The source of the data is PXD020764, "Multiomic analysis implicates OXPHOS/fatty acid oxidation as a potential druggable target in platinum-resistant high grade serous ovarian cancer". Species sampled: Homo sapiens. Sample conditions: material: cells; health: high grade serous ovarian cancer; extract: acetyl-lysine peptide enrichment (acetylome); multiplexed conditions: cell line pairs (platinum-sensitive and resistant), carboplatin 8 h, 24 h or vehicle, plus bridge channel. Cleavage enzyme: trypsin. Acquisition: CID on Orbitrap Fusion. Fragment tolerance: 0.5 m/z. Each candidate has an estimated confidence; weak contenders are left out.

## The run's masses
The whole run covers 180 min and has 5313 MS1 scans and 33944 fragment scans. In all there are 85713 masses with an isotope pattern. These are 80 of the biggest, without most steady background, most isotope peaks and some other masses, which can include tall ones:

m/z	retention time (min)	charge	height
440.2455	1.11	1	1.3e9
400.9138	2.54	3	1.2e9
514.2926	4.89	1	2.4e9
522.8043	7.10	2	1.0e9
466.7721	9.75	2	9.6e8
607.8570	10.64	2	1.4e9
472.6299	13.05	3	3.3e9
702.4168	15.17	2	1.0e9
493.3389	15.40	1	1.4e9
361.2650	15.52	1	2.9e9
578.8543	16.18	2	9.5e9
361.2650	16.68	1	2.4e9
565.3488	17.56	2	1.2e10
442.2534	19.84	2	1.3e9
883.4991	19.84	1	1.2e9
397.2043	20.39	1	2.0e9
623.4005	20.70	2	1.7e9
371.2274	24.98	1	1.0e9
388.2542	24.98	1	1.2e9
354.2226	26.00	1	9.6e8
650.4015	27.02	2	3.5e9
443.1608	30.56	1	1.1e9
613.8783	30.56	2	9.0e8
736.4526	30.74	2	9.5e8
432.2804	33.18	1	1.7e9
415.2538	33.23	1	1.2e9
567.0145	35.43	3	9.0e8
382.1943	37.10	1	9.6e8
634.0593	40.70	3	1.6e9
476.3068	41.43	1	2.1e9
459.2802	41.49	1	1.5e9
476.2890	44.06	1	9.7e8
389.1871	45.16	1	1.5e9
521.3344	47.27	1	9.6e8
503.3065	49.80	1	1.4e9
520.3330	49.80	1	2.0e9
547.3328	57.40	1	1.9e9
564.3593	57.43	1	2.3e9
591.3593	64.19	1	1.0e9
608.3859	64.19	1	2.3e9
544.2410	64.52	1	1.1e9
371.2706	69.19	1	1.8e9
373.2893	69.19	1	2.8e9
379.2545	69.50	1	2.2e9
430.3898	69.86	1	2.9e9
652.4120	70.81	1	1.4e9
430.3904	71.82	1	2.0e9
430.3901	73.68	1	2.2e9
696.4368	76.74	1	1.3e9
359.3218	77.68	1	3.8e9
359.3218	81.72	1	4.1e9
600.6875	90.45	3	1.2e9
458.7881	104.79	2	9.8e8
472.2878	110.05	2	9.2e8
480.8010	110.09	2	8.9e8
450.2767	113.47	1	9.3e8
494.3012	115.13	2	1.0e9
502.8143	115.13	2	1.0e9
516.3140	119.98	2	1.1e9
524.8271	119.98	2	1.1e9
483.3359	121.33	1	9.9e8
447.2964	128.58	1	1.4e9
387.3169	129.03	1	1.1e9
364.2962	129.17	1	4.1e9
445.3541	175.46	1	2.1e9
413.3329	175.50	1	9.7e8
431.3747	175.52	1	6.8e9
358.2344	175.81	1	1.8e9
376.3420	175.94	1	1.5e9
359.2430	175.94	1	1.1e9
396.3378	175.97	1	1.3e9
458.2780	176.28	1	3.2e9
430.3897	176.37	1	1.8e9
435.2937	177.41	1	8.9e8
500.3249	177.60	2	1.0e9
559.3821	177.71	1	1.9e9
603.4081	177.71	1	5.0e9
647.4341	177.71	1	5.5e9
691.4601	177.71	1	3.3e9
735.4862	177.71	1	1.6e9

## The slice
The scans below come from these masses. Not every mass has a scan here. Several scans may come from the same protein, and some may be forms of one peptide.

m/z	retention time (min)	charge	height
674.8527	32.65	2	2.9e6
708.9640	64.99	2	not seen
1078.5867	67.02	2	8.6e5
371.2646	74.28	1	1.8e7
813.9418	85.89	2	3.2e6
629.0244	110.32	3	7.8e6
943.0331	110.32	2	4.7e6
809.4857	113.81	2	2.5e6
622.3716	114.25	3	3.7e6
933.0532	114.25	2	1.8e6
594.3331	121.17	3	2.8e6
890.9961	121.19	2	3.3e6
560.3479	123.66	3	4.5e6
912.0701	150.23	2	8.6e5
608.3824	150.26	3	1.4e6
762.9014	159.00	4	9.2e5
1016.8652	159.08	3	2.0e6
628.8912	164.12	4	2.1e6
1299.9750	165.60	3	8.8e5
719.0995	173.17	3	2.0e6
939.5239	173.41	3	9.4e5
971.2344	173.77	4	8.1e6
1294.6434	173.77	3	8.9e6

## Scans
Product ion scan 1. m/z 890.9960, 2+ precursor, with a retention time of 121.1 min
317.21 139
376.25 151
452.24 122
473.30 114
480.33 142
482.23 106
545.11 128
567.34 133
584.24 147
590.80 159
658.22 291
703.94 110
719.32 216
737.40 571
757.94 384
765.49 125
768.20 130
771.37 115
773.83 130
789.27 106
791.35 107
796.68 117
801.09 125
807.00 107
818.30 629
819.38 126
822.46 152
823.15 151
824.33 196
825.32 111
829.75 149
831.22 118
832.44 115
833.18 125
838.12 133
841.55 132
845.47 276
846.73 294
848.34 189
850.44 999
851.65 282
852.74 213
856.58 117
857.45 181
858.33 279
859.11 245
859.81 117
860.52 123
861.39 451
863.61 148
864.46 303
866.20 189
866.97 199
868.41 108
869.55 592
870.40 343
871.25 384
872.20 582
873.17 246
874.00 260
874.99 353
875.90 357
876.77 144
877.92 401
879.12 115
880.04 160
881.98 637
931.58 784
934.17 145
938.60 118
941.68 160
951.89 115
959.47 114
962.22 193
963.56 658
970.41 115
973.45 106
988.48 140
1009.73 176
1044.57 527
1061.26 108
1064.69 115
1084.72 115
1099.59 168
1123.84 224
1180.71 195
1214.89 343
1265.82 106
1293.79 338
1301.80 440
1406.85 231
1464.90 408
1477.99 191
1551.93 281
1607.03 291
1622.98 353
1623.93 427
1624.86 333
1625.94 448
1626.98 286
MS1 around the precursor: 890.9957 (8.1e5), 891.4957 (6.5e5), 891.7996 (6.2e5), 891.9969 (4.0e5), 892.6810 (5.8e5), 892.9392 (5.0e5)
Call: [+229.1629]-SYSK[+42.0106]LLC[+57.0215]GLLAER
Conf.: 99%
Peaks accounted for:
317.21: b1+
452.24: a2+
480.33: b2+
567.34: b3+
719.32: b4-H2O+
737.40: b4+
818.30: y7+
819.38: y7+ iso1
822.46: a5+
850.44: b5+
881.98: p-H2O++
931.58: y8+
963.56: b6+
1044.57: y9+
1180.71: b8+
1214.89: y10+
1293.79: b9+
1301.80: y11+
1406.85: b10+
1464.90: y12+
1477.99: b11+
1607.03: b12+

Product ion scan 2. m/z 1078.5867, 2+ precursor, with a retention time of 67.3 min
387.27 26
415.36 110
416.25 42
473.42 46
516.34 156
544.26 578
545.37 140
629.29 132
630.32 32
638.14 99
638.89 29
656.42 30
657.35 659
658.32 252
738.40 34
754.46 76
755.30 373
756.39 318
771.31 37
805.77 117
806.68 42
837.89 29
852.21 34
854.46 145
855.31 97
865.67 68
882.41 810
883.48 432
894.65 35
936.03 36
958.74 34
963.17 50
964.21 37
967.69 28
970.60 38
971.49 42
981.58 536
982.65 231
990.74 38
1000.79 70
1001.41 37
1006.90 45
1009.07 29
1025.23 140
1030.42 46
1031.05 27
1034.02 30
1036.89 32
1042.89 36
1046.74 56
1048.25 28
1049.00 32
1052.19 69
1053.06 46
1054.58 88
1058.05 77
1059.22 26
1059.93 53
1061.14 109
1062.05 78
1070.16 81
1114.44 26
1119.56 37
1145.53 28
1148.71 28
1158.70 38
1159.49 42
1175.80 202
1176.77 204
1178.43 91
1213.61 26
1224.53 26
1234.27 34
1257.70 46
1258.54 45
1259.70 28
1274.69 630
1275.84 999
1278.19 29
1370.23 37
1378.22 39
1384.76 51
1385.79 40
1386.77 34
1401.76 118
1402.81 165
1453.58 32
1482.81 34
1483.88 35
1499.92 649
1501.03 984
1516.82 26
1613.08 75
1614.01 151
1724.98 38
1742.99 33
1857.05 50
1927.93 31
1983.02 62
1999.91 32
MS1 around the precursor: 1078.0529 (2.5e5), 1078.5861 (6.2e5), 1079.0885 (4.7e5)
Call: [+229.1629]-ANELPQPPVPEPANAGK[+42.0106]R
Conf.: 99%
Peaks accounted for:
387.27: a2+
415.36: b2+
416.25: b2+ iso1
473.42: y4+
516.34: a3+
544.26: b3+
545.37: b3+ iso1
629.29: a4+
638.14: y12++
657.35: b4+
738.40: y7-NH3+
754.46: b5+
755.30: y7+
854.46: a6+
882.41: b6+
883.48: b6+ iso1
981.58: y9+
982.65: y9+ iso1
1158.70: b9-NH3+
1175.80: b9+
1257.70: y12-NH3+
1258.54: y12-NH3+ iso1
1274.69: y12+
1401.76: b11+
1402.81: y13+
1482.81: y14-NH3+
1483.88: y14-NH3+ iso1
1499.92: y14+
1724.98: y16-NH3+

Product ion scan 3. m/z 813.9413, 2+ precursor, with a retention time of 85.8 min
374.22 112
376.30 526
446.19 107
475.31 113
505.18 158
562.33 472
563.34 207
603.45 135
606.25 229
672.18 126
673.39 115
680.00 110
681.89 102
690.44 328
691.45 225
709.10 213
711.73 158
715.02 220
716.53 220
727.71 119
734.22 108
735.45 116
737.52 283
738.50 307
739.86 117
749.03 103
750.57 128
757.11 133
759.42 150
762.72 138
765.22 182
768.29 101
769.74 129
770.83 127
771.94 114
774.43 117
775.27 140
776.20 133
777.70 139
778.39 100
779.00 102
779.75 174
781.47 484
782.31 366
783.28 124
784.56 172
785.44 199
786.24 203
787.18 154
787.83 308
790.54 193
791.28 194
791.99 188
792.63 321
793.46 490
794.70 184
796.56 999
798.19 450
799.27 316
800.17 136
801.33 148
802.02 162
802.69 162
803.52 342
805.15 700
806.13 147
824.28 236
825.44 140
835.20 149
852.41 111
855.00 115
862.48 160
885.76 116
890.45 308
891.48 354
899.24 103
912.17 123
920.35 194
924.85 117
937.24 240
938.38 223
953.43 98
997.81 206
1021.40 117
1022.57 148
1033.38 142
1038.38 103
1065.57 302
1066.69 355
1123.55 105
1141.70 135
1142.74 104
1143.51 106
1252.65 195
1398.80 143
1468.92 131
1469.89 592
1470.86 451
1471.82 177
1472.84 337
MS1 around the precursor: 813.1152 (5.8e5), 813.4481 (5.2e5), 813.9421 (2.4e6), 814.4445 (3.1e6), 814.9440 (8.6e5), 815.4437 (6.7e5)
Call: [+229.1629]-GSMTMSIQWK[+229.1629]
Conf.: 99%
Peaks accounted for:
374.22: b2+
376.30: y1+
505.18: b3+
562.33: y2+
563.34: y2+ iso1
606.25: b4+
690.44: y3+
785.44: y4-H2O+
803.52: y4+
805.15: p-H2O++
890.45: y5+
1065.57: b8+

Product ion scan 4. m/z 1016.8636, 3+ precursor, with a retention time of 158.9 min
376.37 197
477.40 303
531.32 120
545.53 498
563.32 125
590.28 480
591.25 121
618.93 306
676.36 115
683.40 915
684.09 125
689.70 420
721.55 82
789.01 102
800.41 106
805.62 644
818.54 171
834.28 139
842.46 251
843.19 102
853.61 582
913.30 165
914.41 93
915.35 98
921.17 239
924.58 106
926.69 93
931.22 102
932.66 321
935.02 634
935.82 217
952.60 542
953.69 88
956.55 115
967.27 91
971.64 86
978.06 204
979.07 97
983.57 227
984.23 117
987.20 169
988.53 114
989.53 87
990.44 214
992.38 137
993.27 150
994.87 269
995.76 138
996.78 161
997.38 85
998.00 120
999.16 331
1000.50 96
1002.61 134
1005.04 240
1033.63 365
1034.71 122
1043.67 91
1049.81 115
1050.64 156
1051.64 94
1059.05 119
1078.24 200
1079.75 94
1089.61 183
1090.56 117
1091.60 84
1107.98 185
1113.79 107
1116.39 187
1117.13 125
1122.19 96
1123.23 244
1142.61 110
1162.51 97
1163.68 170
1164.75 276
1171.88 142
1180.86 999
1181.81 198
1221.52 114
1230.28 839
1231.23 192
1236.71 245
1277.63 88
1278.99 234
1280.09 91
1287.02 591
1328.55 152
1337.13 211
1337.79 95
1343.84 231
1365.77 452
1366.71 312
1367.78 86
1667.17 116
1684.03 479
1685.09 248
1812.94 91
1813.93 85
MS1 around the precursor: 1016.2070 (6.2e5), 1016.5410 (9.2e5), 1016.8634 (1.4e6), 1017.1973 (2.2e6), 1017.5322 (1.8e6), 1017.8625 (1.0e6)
Call: [+229.1629]-SFVLEFHFEPNEYFTNEVLTK[+229.1629]
Conf.: 99%
Peaks accounted for:
376.37: y1+
477.40: y2+
545.53: b7++
563.32: b3+
618.93: b8++
683.40: b9++
689.70: y4+
789.01: b11++
805.62: b5+
818.54: y5+
842.46: y12++
853.61: b12++
924.58: a6+
932.66: y6+
935.02: b13++
952.60: b6+
953.69: b6+ iso1
1033.63: y7+
1034.71: y7+ iso1
1059.05: b15++
1089.61: b7+
1090.56: b7+ iso1
1116.39: b16++
1163.68: y8-NH3+
1180.86: b17++ or y8+
1230.28: b18++
1236.71: b8+
1287.02: b19++
1337.13: b20++
1343.84: y9+
1365.77: b9+
1366.71: b9+ iso1
1684.03: y12+
1685.09: y12+ iso1
1812.94: y13+
1813.93: y13+ iso1

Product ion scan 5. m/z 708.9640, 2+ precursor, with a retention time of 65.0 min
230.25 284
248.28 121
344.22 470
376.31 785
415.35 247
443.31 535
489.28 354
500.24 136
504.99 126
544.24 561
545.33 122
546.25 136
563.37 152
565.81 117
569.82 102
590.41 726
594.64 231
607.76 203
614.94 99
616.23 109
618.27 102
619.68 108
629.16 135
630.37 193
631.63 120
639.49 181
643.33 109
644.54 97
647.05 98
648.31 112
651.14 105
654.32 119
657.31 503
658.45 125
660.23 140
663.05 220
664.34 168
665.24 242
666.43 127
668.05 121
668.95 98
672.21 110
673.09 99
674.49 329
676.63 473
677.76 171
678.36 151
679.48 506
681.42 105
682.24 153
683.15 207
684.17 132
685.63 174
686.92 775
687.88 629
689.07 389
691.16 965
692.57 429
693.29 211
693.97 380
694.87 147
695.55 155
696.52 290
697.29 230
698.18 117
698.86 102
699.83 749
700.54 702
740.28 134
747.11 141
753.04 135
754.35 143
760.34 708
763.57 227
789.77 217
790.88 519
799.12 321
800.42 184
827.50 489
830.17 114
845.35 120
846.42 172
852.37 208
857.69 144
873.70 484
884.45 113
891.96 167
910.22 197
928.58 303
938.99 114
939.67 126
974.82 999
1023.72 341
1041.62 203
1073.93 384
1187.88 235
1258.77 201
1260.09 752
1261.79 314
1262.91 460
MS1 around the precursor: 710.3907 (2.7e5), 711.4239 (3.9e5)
Call: [+229.1629]-NVTLK[+42.0106]TIK[+229.1629]
Conf.: 99%
Peaks accounted for:
344.22: b1+
376.31: y1+
415.35: a2+
443.31: b2+
489.28: y2+
544.24: b3+
545.33: b3+ iso1
590.41: y3+
639.49: b4-H2O+
657.31: b4+
658.45: b4+ iso1
699.83: p-H2O++
760.34: y4+
827.50: b5+
873.70: y5+
928.58: b6+
974.82: y6+
1041.62: b7+
1073.93: y7+

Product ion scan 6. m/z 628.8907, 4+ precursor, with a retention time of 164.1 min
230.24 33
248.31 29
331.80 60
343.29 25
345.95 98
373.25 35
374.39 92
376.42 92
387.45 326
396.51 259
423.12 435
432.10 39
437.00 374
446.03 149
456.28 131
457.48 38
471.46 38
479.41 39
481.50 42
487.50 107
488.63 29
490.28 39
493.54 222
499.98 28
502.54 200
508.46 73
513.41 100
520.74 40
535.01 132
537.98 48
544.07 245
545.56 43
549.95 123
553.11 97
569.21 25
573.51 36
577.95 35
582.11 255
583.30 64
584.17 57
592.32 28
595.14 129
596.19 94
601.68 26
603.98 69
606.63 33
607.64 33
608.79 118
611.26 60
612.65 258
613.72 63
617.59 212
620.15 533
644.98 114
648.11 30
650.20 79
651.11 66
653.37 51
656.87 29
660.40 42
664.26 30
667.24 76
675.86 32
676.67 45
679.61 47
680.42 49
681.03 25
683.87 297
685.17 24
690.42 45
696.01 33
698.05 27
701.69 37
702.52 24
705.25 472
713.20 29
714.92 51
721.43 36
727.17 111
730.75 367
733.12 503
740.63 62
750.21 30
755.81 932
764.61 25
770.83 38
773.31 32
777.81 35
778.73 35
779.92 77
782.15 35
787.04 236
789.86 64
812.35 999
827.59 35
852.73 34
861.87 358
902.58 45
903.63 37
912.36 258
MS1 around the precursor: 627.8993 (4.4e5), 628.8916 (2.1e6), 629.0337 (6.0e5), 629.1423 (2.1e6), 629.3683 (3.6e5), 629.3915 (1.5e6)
Call: [+229.1629]-LIPHTVLTFVFLEQLRK[+229.1629]
Conf.: 99%
Peaks accounted for:
343.29: b1+
345.95: b4++
376.42: y1+
387.45: y4++
396.51: b5++
446.03: b6++
456.28: b2+
457.48: b2+ iso1
502.54: b7++
544.07: b8-H2O++
553.11: b8++
582.11: y7++
617.59: b9-H2O++
690.42: b4+
705.25: y9++
755.81: y10++
812.35: y11++
861.87: y12++
902.58: y5+
912.36: y13++

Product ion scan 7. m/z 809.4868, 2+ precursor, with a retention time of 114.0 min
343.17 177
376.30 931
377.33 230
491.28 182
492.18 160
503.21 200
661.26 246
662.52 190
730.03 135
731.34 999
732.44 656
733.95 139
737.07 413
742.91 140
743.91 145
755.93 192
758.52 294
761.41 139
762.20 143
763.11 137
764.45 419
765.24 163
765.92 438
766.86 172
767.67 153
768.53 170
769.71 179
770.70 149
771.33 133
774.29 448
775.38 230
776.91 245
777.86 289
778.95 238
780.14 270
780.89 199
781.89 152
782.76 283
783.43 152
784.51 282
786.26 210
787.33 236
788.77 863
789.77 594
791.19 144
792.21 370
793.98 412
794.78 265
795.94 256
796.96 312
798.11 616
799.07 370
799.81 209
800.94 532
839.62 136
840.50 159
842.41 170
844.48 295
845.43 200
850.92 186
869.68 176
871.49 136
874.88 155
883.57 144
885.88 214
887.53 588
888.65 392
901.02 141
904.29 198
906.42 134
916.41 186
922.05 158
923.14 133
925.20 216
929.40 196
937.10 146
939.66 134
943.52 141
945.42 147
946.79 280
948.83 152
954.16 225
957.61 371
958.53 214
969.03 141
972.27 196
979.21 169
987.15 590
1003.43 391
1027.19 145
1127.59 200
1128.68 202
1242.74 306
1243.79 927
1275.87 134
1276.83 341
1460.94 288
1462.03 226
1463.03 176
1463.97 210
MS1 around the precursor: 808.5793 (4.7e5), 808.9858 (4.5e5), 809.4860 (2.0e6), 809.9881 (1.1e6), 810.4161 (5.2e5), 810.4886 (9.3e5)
Call: [+229.1629]-IC[+57.0215]LDILK[+42.0106]DK[+229.1629]
Conf.: 99%
Peaks accounted for:
343.17: b1+
376.30: y1+
377.33: y1+ iso1
491.28: y2+
503.21: b2+
731.34: b4+
774.29: y4+
775.38: y4+ iso1
800.94: p-H2O++
844.48: b5+
845.43: b5+ iso1
887.53: y5+
888.65: y5+ iso1
957.61: b6+
958.53: b6+ iso1
1127.59: b7+
1242.74: b8+
1275.87: y8+

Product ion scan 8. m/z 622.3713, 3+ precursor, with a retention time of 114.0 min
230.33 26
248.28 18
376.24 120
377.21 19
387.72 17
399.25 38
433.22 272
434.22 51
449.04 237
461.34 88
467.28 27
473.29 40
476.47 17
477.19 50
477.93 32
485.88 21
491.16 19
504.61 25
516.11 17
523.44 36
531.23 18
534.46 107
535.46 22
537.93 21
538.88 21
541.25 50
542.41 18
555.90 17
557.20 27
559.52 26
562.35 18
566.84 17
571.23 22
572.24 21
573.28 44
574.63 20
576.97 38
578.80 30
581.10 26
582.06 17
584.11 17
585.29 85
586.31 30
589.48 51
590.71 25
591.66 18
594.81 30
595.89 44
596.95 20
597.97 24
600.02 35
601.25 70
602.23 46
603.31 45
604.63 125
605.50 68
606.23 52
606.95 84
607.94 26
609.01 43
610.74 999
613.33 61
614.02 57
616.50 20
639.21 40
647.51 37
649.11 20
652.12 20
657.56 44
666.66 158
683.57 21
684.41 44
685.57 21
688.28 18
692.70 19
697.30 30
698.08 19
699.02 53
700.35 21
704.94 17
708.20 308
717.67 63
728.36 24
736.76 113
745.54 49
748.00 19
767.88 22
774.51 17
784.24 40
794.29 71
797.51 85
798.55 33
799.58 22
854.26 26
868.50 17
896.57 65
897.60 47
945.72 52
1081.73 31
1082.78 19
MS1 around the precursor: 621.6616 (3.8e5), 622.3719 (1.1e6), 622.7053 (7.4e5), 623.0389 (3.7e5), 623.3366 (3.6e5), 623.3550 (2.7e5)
Call: [+229.1629]-PMILLVGQYSTGK[+229.1629]
Conf.: 99%
Peaks accounted for:
376.24: y1+
377.21: y1+ iso1
433.22: y2+
434.22: y2+ iso1
449.04: b6++
534.46: y3+
535.46: y3+ iso1
666.66: b10++
684.41: b4+
685.57: b4+ iso1
708.20: b11-H2O++
736.76: b12-H2O++ or b12-NH3++
797.51: b5+
798.55: b5+ iso1
896.57: b6+
897.60: b6+ iso1
1081.73: b8+
1082.78: b8+ iso1

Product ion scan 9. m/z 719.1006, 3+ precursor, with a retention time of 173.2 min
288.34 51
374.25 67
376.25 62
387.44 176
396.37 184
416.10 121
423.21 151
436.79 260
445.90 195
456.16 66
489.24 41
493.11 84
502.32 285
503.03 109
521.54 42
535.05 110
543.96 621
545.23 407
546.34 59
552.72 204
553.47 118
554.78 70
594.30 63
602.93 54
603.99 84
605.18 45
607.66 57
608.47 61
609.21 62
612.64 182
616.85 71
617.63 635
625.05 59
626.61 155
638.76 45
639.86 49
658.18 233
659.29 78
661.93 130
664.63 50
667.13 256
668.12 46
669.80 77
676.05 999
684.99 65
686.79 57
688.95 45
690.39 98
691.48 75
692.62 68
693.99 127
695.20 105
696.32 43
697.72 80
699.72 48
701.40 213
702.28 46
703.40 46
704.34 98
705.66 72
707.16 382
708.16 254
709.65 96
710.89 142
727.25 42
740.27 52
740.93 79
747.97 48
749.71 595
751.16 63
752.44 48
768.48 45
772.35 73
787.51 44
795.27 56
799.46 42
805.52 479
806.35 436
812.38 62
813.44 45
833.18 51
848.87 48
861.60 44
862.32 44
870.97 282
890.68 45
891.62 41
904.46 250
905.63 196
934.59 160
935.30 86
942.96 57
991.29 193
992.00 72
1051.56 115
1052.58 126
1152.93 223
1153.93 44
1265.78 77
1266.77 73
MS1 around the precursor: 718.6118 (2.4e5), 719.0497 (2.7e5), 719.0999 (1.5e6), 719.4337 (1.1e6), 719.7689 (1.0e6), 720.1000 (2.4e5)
Against scan 6, the neutral mass is about 357.25 Da lighter. Shared peaks include scan 6's b2+, b4+, b5++, b6++, b7++ and b8++. Shifted by that mass: scan 6's y5+ to 545.23 (y4+ here).
Call: [+229.1629]-LIPHTVLTFVFLEQLR
Conf.: 99%
Peaks accounted for:
396.37: b5++
416.10: y3+
445.90: b6++
456.16: b2+
502.32: b7++
535.05: y13+++
543.96: b8-H2O++
545.23: y4+
546.34: y4+ iso1
552.72: b8++
617.63: b9-H2O++
626.61: b9++
658.18: y5+
659.29: y5+ iso1
667.13: b10-H2O++
676.05: b10++
690.39: b4+
749.71: b11++
805.52: y6+
870.97: b13++
904.46: y7+
934.59: b14++
991.29: b15++
1051.56: y8+
1265.78: y10+
1266.77: y10+ iso1

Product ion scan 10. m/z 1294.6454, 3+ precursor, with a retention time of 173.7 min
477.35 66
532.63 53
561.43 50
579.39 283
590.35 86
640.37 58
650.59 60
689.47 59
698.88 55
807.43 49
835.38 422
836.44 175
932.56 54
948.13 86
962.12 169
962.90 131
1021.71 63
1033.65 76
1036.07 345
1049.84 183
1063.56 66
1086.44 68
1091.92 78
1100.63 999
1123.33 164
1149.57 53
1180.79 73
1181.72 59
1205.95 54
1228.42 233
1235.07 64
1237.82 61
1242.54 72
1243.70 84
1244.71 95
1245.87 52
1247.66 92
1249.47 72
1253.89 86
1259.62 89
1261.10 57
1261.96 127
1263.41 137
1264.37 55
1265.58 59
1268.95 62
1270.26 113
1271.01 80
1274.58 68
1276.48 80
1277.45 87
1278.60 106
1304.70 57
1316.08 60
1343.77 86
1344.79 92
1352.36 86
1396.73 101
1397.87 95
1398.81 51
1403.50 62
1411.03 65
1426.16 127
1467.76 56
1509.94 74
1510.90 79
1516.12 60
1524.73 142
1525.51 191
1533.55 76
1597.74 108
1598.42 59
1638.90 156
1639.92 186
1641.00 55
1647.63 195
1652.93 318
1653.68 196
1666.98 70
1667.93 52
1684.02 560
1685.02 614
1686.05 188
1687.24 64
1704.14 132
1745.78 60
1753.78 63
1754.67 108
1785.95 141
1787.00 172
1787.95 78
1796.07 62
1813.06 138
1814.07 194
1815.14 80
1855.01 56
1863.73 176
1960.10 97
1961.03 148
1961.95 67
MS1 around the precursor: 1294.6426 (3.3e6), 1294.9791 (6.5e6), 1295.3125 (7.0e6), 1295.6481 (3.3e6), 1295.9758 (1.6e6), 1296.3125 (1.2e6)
Compared with scan 4, the neutral mass is about 833.35 Da heavier. The peaks in common include scan 4's y2+, y7+, y9+, y12+ and y13+. Moved by the same mass, divided by the ion's charge: that scan's b3+ to 1396.73 (b11+ here), b5+ to 1638.90 (b13+ here), b6+ to 1785.95 (b14+ here), b7++ to 962.12 (b15++ here), b12++ to 1270.26 (b20++ here).
Call: [+229.1629]-FSDAGQPMSFVLEFHFEPNEYFTNEVLTK[+229.1629]
Conf.: 99%
Peaks accounted for:
477.35: y2+
561.43: b3-H2O+
579.39: b3+
590.35: y3+
835.38: b6+
836.44: b6+ iso1
962.12: b15++
1033.65: y7+
1063.56: b8+
1180.79: y8+
1181.72: y8+ iso1
1243.70: y18++
1270.26: b20++
1343.77: y9+
1396.73: b11+
1397.87: b11+ iso1
1509.94: b12+
1510.90: b12+ iso1
1638.90: b13+
1639.92: b13+ iso1
1666.98: y12-NH3+
1667.93: y12-NH3+ iso1
1684.02: y12+
1685.02: y12+ iso1
1785.95: b14+
1787.00: b14+ iso1
1796.07: y13-NH3+
1813.06: y13+
1960.10: y14+

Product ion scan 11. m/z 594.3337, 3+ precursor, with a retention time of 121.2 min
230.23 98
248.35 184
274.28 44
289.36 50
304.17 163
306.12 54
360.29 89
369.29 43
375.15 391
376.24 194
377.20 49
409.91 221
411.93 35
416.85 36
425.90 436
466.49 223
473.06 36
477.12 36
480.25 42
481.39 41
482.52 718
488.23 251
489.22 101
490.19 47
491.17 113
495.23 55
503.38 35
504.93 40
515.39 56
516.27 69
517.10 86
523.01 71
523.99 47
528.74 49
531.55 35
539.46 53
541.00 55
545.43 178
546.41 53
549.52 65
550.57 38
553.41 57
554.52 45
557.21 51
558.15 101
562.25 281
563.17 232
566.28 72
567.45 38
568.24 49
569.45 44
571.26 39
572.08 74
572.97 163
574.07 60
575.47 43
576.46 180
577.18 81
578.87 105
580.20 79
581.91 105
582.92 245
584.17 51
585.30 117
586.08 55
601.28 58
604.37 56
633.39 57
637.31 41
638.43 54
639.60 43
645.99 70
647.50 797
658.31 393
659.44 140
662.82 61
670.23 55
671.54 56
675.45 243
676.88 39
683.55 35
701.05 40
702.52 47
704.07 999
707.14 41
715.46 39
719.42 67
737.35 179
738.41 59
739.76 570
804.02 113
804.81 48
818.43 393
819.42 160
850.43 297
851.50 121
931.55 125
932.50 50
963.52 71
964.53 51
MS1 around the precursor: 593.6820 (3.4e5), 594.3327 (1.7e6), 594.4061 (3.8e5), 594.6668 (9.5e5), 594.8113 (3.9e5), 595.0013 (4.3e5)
The same neutral mass as scan 1, in a different charge state and at about the same time. Shared peaks include scan 1's b2+, b4+, b5+, b6+, y7+ and y8+.
Call: [+229.1629]-SYSK[+42.0106]LLC[+57.0215]GLLAER
Conf.: 99%
Peaks accounted for:
304.17: y2+
375.15: y3+
409.91: y7++
425.90: b5++
466.49: y8++
480.25: b2+
482.52: b6++
488.23: y4+
489.22: y4+ iso1
562.25: b7++
581.91: b8-H2O++
601.28: y5+
647.50: b9++
658.31: y6+
659.44: y6+ iso1
704.07: b10++
737.35: b4+
738.41: b4+ iso1
739.76: b11++
804.02: b12++
818.43: y7+
819.42: y7+ iso1
850.43: b5+
851.50: b5+ iso1
931.55: y8+
932.50: y8+ iso1
963.52: b6+
964.53: b6+ iso1

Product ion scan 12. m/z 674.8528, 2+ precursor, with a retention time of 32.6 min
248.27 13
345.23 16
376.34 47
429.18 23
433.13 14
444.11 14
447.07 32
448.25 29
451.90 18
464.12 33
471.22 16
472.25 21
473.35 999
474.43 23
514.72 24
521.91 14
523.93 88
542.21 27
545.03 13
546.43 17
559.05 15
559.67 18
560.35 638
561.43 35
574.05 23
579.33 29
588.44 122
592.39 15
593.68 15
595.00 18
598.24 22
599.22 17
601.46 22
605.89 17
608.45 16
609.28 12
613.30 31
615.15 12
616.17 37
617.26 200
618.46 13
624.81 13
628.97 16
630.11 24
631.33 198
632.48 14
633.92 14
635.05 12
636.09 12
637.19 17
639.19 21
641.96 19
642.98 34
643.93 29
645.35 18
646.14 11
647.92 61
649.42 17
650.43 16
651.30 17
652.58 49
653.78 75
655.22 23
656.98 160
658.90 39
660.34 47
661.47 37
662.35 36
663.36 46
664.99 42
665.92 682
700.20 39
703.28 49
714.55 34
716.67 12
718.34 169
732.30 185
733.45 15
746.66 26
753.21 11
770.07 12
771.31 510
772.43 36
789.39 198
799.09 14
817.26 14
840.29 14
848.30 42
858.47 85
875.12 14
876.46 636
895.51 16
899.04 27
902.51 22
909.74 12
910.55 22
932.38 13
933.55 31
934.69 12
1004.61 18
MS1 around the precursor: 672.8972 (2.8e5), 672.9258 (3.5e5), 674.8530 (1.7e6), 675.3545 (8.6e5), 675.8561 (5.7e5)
Call: [+42.0106]-MESGK[+42.0106]TASPK[+229.1629]
Conf.: 99%
Peaks accounted for:
376.34: y1+
429.18: b4-H2O+
473.35: y2+
474.43: y2+ iso1
523.93: y8++
560.35: y3+
561.43: y3+ iso1
588.44: y9++
617.26: b5+
631.33: y4+
632.48: y4+ iso1
665.92: p-H2O++
714.55: y5-H2O+
718.34: b6+
732.30: y5+
733.45: y5+ iso1
771.31: b7-H2O+
789.39: b7+
858.47: b8-H2O+
876.46: b8+
902.51: y6+

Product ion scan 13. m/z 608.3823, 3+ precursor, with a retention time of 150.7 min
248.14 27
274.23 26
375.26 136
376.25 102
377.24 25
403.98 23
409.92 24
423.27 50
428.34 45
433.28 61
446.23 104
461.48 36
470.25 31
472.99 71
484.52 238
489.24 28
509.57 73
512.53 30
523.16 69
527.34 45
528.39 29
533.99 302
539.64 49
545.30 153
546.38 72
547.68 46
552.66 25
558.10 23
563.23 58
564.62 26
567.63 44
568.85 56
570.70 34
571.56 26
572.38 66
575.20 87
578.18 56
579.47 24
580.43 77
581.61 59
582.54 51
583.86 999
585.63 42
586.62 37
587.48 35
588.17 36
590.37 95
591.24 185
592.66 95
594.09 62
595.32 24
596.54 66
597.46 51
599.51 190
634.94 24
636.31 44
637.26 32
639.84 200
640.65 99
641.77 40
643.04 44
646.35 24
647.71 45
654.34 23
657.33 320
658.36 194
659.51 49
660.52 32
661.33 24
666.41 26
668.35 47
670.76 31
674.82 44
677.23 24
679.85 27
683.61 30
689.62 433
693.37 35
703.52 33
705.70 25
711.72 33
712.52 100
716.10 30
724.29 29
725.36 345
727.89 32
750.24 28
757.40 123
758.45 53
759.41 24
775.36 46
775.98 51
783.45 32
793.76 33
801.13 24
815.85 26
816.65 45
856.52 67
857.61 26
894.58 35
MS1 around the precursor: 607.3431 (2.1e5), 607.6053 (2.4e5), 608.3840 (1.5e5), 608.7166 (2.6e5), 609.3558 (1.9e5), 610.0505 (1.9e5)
Call: [+229.1629]-ASGLVPNVVVLVATVR
Conf.: 99%
Peaks accounted for:
274.23: y2+
375.26: y3+
446.23: y4+
484.52: b8++
533.99: b9++
545.30: y5+
546.38: y5+ iso1
639.84: b11++
657.33: b5+
658.36: y6+
659.51: y6+ iso1
689.62: b12++
725.36: b13++
757.40: y7+
758.45: y7+ iso1
856.52: y8+
857.61: y8+ iso1

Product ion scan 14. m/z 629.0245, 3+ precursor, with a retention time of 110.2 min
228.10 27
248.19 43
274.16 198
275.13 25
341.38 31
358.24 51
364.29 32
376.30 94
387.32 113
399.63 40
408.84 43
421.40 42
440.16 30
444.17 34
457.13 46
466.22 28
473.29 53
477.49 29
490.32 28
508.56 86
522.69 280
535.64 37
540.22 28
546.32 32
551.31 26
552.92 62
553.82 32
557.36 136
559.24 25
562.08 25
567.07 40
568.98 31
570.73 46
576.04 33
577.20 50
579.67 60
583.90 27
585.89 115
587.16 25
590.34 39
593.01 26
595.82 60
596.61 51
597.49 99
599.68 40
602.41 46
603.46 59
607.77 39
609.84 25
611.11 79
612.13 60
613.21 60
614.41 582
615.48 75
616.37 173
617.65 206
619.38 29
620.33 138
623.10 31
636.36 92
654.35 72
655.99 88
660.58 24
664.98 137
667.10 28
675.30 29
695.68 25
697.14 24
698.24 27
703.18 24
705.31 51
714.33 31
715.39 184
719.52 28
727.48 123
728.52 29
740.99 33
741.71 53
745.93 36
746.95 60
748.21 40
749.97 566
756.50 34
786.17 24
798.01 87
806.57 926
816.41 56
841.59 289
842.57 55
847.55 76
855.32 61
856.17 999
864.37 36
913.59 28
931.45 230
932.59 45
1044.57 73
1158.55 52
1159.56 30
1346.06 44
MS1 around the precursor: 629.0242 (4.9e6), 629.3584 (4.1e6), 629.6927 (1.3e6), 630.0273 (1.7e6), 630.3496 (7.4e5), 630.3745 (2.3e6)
Call: [+229.1629]-DVDGVTDINLGK[+42.0106]LVR
Conf.: 99%
Peaks accounted for:
274.16: y2+
387.32: y3+
421.40: y7++
522.69: b8++
557.36: y4+
559.24: b3+
585.89: y10++
614.41: y5+
615.48: y5+ iso1
616.37: b4+
636.36: b10++
655.99: b11-H2O++
664.98: b11++
715.39: b5+
727.48: y6+
728.52: y6+ iso1
749.97: b12++
806.57: b13++
816.41: b6+
841.59: y7+
842.57: y7+ iso1
856.17: b14++
931.45: b7+
932.59: b7+ iso1
1044.57: b8+
1158.55: b9+
1159.56: b9+ iso1

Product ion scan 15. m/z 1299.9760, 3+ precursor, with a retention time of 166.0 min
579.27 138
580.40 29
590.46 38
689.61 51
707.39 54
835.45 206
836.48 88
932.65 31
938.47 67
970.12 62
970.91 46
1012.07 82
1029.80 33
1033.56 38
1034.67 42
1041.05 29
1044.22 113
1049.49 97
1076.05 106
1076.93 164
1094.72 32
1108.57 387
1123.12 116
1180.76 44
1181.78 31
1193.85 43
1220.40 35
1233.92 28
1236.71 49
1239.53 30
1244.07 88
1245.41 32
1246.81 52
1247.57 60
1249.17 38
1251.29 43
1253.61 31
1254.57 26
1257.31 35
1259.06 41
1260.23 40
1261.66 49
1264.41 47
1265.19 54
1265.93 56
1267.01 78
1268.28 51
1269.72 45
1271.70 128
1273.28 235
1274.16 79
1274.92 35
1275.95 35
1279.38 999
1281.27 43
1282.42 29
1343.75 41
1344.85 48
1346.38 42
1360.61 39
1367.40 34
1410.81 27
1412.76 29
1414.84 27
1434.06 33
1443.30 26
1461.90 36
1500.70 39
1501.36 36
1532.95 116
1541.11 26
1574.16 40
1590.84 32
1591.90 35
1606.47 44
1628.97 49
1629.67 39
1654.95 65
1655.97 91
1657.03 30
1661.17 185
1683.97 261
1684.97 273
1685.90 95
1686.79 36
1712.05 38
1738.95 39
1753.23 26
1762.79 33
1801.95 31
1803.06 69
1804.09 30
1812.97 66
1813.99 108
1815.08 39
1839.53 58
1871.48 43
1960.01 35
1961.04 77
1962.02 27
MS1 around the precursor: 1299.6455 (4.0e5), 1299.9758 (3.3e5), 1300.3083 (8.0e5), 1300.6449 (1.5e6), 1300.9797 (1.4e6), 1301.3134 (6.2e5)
Against scan 10, this peptide measures about 15.99 Da heavier. Recurring here: that scan's y3+, y7+, y8+, y9+, y12+, y13+, y14+ and y18++. Shifted by that mass, divided by the ion's charge: scan 10's b11+ to 1412.76, b14+ to 1801.95, b15++ to 970.12.
Call: [+229.1629]-FSDAGQPM[+15.9949]SFVLEFHFEPNEYFTNEVLTK[+229.1629]
Conf.: 99%
Peaks accounted for:
579.27: b3+
580.40: b3+ iso1
590.46: y3+
689.61: y4+
707.39: b5+
835.45: b6+
836.48: b6+ iso1
970.12: b15++
1033.56: y7+
1049.49: y15++
1180.76: y8+
1181.78: y8+ iso1
1244.07: y18++
1343.75: y9+
1412.76: b11+
1683.97: y12+
1684.97: y12+ iso1
1801.95: b14+
1812.97: y13+
1960.01: y14+

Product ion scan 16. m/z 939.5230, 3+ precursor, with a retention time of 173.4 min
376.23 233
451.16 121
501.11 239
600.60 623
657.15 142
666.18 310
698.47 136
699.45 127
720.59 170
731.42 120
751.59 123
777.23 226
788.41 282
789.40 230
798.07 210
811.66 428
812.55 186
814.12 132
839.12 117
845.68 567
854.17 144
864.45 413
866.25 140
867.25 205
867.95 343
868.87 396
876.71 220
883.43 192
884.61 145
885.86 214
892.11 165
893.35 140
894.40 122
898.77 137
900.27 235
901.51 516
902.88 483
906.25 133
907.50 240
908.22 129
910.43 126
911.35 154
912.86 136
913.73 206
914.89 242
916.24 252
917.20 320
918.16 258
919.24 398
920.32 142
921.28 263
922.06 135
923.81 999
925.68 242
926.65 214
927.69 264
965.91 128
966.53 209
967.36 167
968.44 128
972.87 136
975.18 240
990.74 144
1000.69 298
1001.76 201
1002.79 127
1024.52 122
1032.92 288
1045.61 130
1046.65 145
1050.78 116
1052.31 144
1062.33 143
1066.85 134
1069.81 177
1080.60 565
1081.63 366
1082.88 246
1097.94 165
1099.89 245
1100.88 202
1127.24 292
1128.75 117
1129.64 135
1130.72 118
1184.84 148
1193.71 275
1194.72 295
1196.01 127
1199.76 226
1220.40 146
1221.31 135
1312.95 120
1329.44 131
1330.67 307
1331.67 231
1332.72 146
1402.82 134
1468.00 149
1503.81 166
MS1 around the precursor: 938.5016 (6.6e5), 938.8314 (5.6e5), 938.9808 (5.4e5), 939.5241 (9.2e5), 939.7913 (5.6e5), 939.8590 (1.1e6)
Call: [+229.1629]-STVTIGLVQALTAHLN[+0.9840]VNSFAC[+57.0215]LR with an M+1 precursor
Conf.: 55%
Competing matches: [+229.1629]-STVTIGLVQALTAHLNVNSFAC[+57.0215]LR with an M+2 precursor, 30%
Peaks accounted for under the best match:
666.18: y5+
731.42: b5+
788.41: b6+
811.66: b14++
867.25: y7+
867.95: b15++
901.51: b7+
925.68: b16++
966.53: y8+
975.18: b17++
1000.69: b8+
1001.76: b8+ iso1
1099.89: y20++
1128.75: b9+
1184.84: b21++
1194.72: y10+
1199.76: b10+ or y22++
1402.82: y12+
1503.81: y13+

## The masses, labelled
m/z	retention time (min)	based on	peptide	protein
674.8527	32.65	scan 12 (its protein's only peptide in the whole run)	[+42.0106]-MESGK[+42.0106]TASPK[+229.1629]	TAF9 (rests on one peptide)
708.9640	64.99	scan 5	[+229.1629]-NVTLK[+42.0106]TIK[+229.1629]	NAP1L1 (or a close relative)
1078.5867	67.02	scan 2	[+229.1629]-ANELPQPPVPEPANAGK[+42.0106]R	GTF2I
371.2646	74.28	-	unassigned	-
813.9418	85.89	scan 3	[+229.1629]-GSMTMSIQWK[+229.1629]	MTHFD1L
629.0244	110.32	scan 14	[+229.1629]-DVDGVTDINLGK[+42.0106]LVR	MTHFD1L
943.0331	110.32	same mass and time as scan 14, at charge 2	[+229.1629]-DVDGVTDINLGK[+42.0106]LVR	MTHFD1L
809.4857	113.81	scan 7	[+229.1629]-IC[+57.0215]LDILK[+42.0106]DK[+229.1629]	UBE2N
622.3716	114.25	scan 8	[+229.1629]-PMILLVGQYSTGK[+229.1629]	EHD4
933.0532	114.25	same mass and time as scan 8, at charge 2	[+229.1629]-PMILLVGQYSTGK[+229.1629]	EHD4
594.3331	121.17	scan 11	[+229.1629]-SYSK[+42.0106]LLC[+57.0215]GLLAER	MIF
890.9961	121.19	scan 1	[+229.1629]-SYSK[+42.0106]LLC[+57.0215]GLLAER	MIF
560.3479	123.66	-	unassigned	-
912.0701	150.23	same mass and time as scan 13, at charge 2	[+229.1629]-ASGLVPNVVVLVATVR	MTHFD1L
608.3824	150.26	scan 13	[+229.1629]-ASGLVPNVVVLVATVR	MTHFD1L
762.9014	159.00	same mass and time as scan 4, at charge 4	[+229.1629]-SFVLEFHFEPNEYFTNEVLTK[+229.1629]	NAP1L1
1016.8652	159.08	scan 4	[+229.1629]-SFVLEFHFEPNEYFTNEVLTK[+229.1629]	NAP1L1
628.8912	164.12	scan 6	[+229.1629]-LIPHTVLTFVFLEQLRK[+229.1629]	SLC25A10
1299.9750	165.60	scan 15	[+229.1629]-FSDAGQPM[+15.9949]SFVLEFHFEPNEYFTNEVLTK[+229.1629]	NAP1L1
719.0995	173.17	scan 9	[+229.1629]-LIPHTVLTFVFLEQLR	SLC25A10
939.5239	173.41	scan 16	[+229.1629]-STVTIGLVQALTAHLN[+0.9840]VNSFAC[+57.0215]LR with an M+1 precursor (uncertain)	MTHFD1L
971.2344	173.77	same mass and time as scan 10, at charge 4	[+229.1629]-FSDAGQPMSFVLEFHFEPNEYFTNEVLTK[+229.1629]	NAP1L1
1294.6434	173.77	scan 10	[+229.1629]-FSDAGQPMSFVLEFHFEPNEYFTNEVLTK[+229.1629]	NAP1L1

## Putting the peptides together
- Scans 3, 13, 14 and 16: 4 peptides of Monofunctional C1-tetrahydrofolate synthase, mitochondrial (MTHFD1L, Q6UB35). These scans cover residues 178-192, 244-253, 430-453 and 730-745 of its 978 residues.
- Scans 4, 5, 10 and 15: 3 peptides of Nucleosome assembly protein 1-like 1 (NAP1L1, P55209). These scans cover residues 203-231 and 267-274 of its 391 residues. 1 of the peptides could also come from a close relative.
- Scans 6 and 9: 2 peptides of Mitochondrial dicarboxylate carrier (SLC25A10, Q9UBX3). These scans cover residues 263-279 of its 287 residues.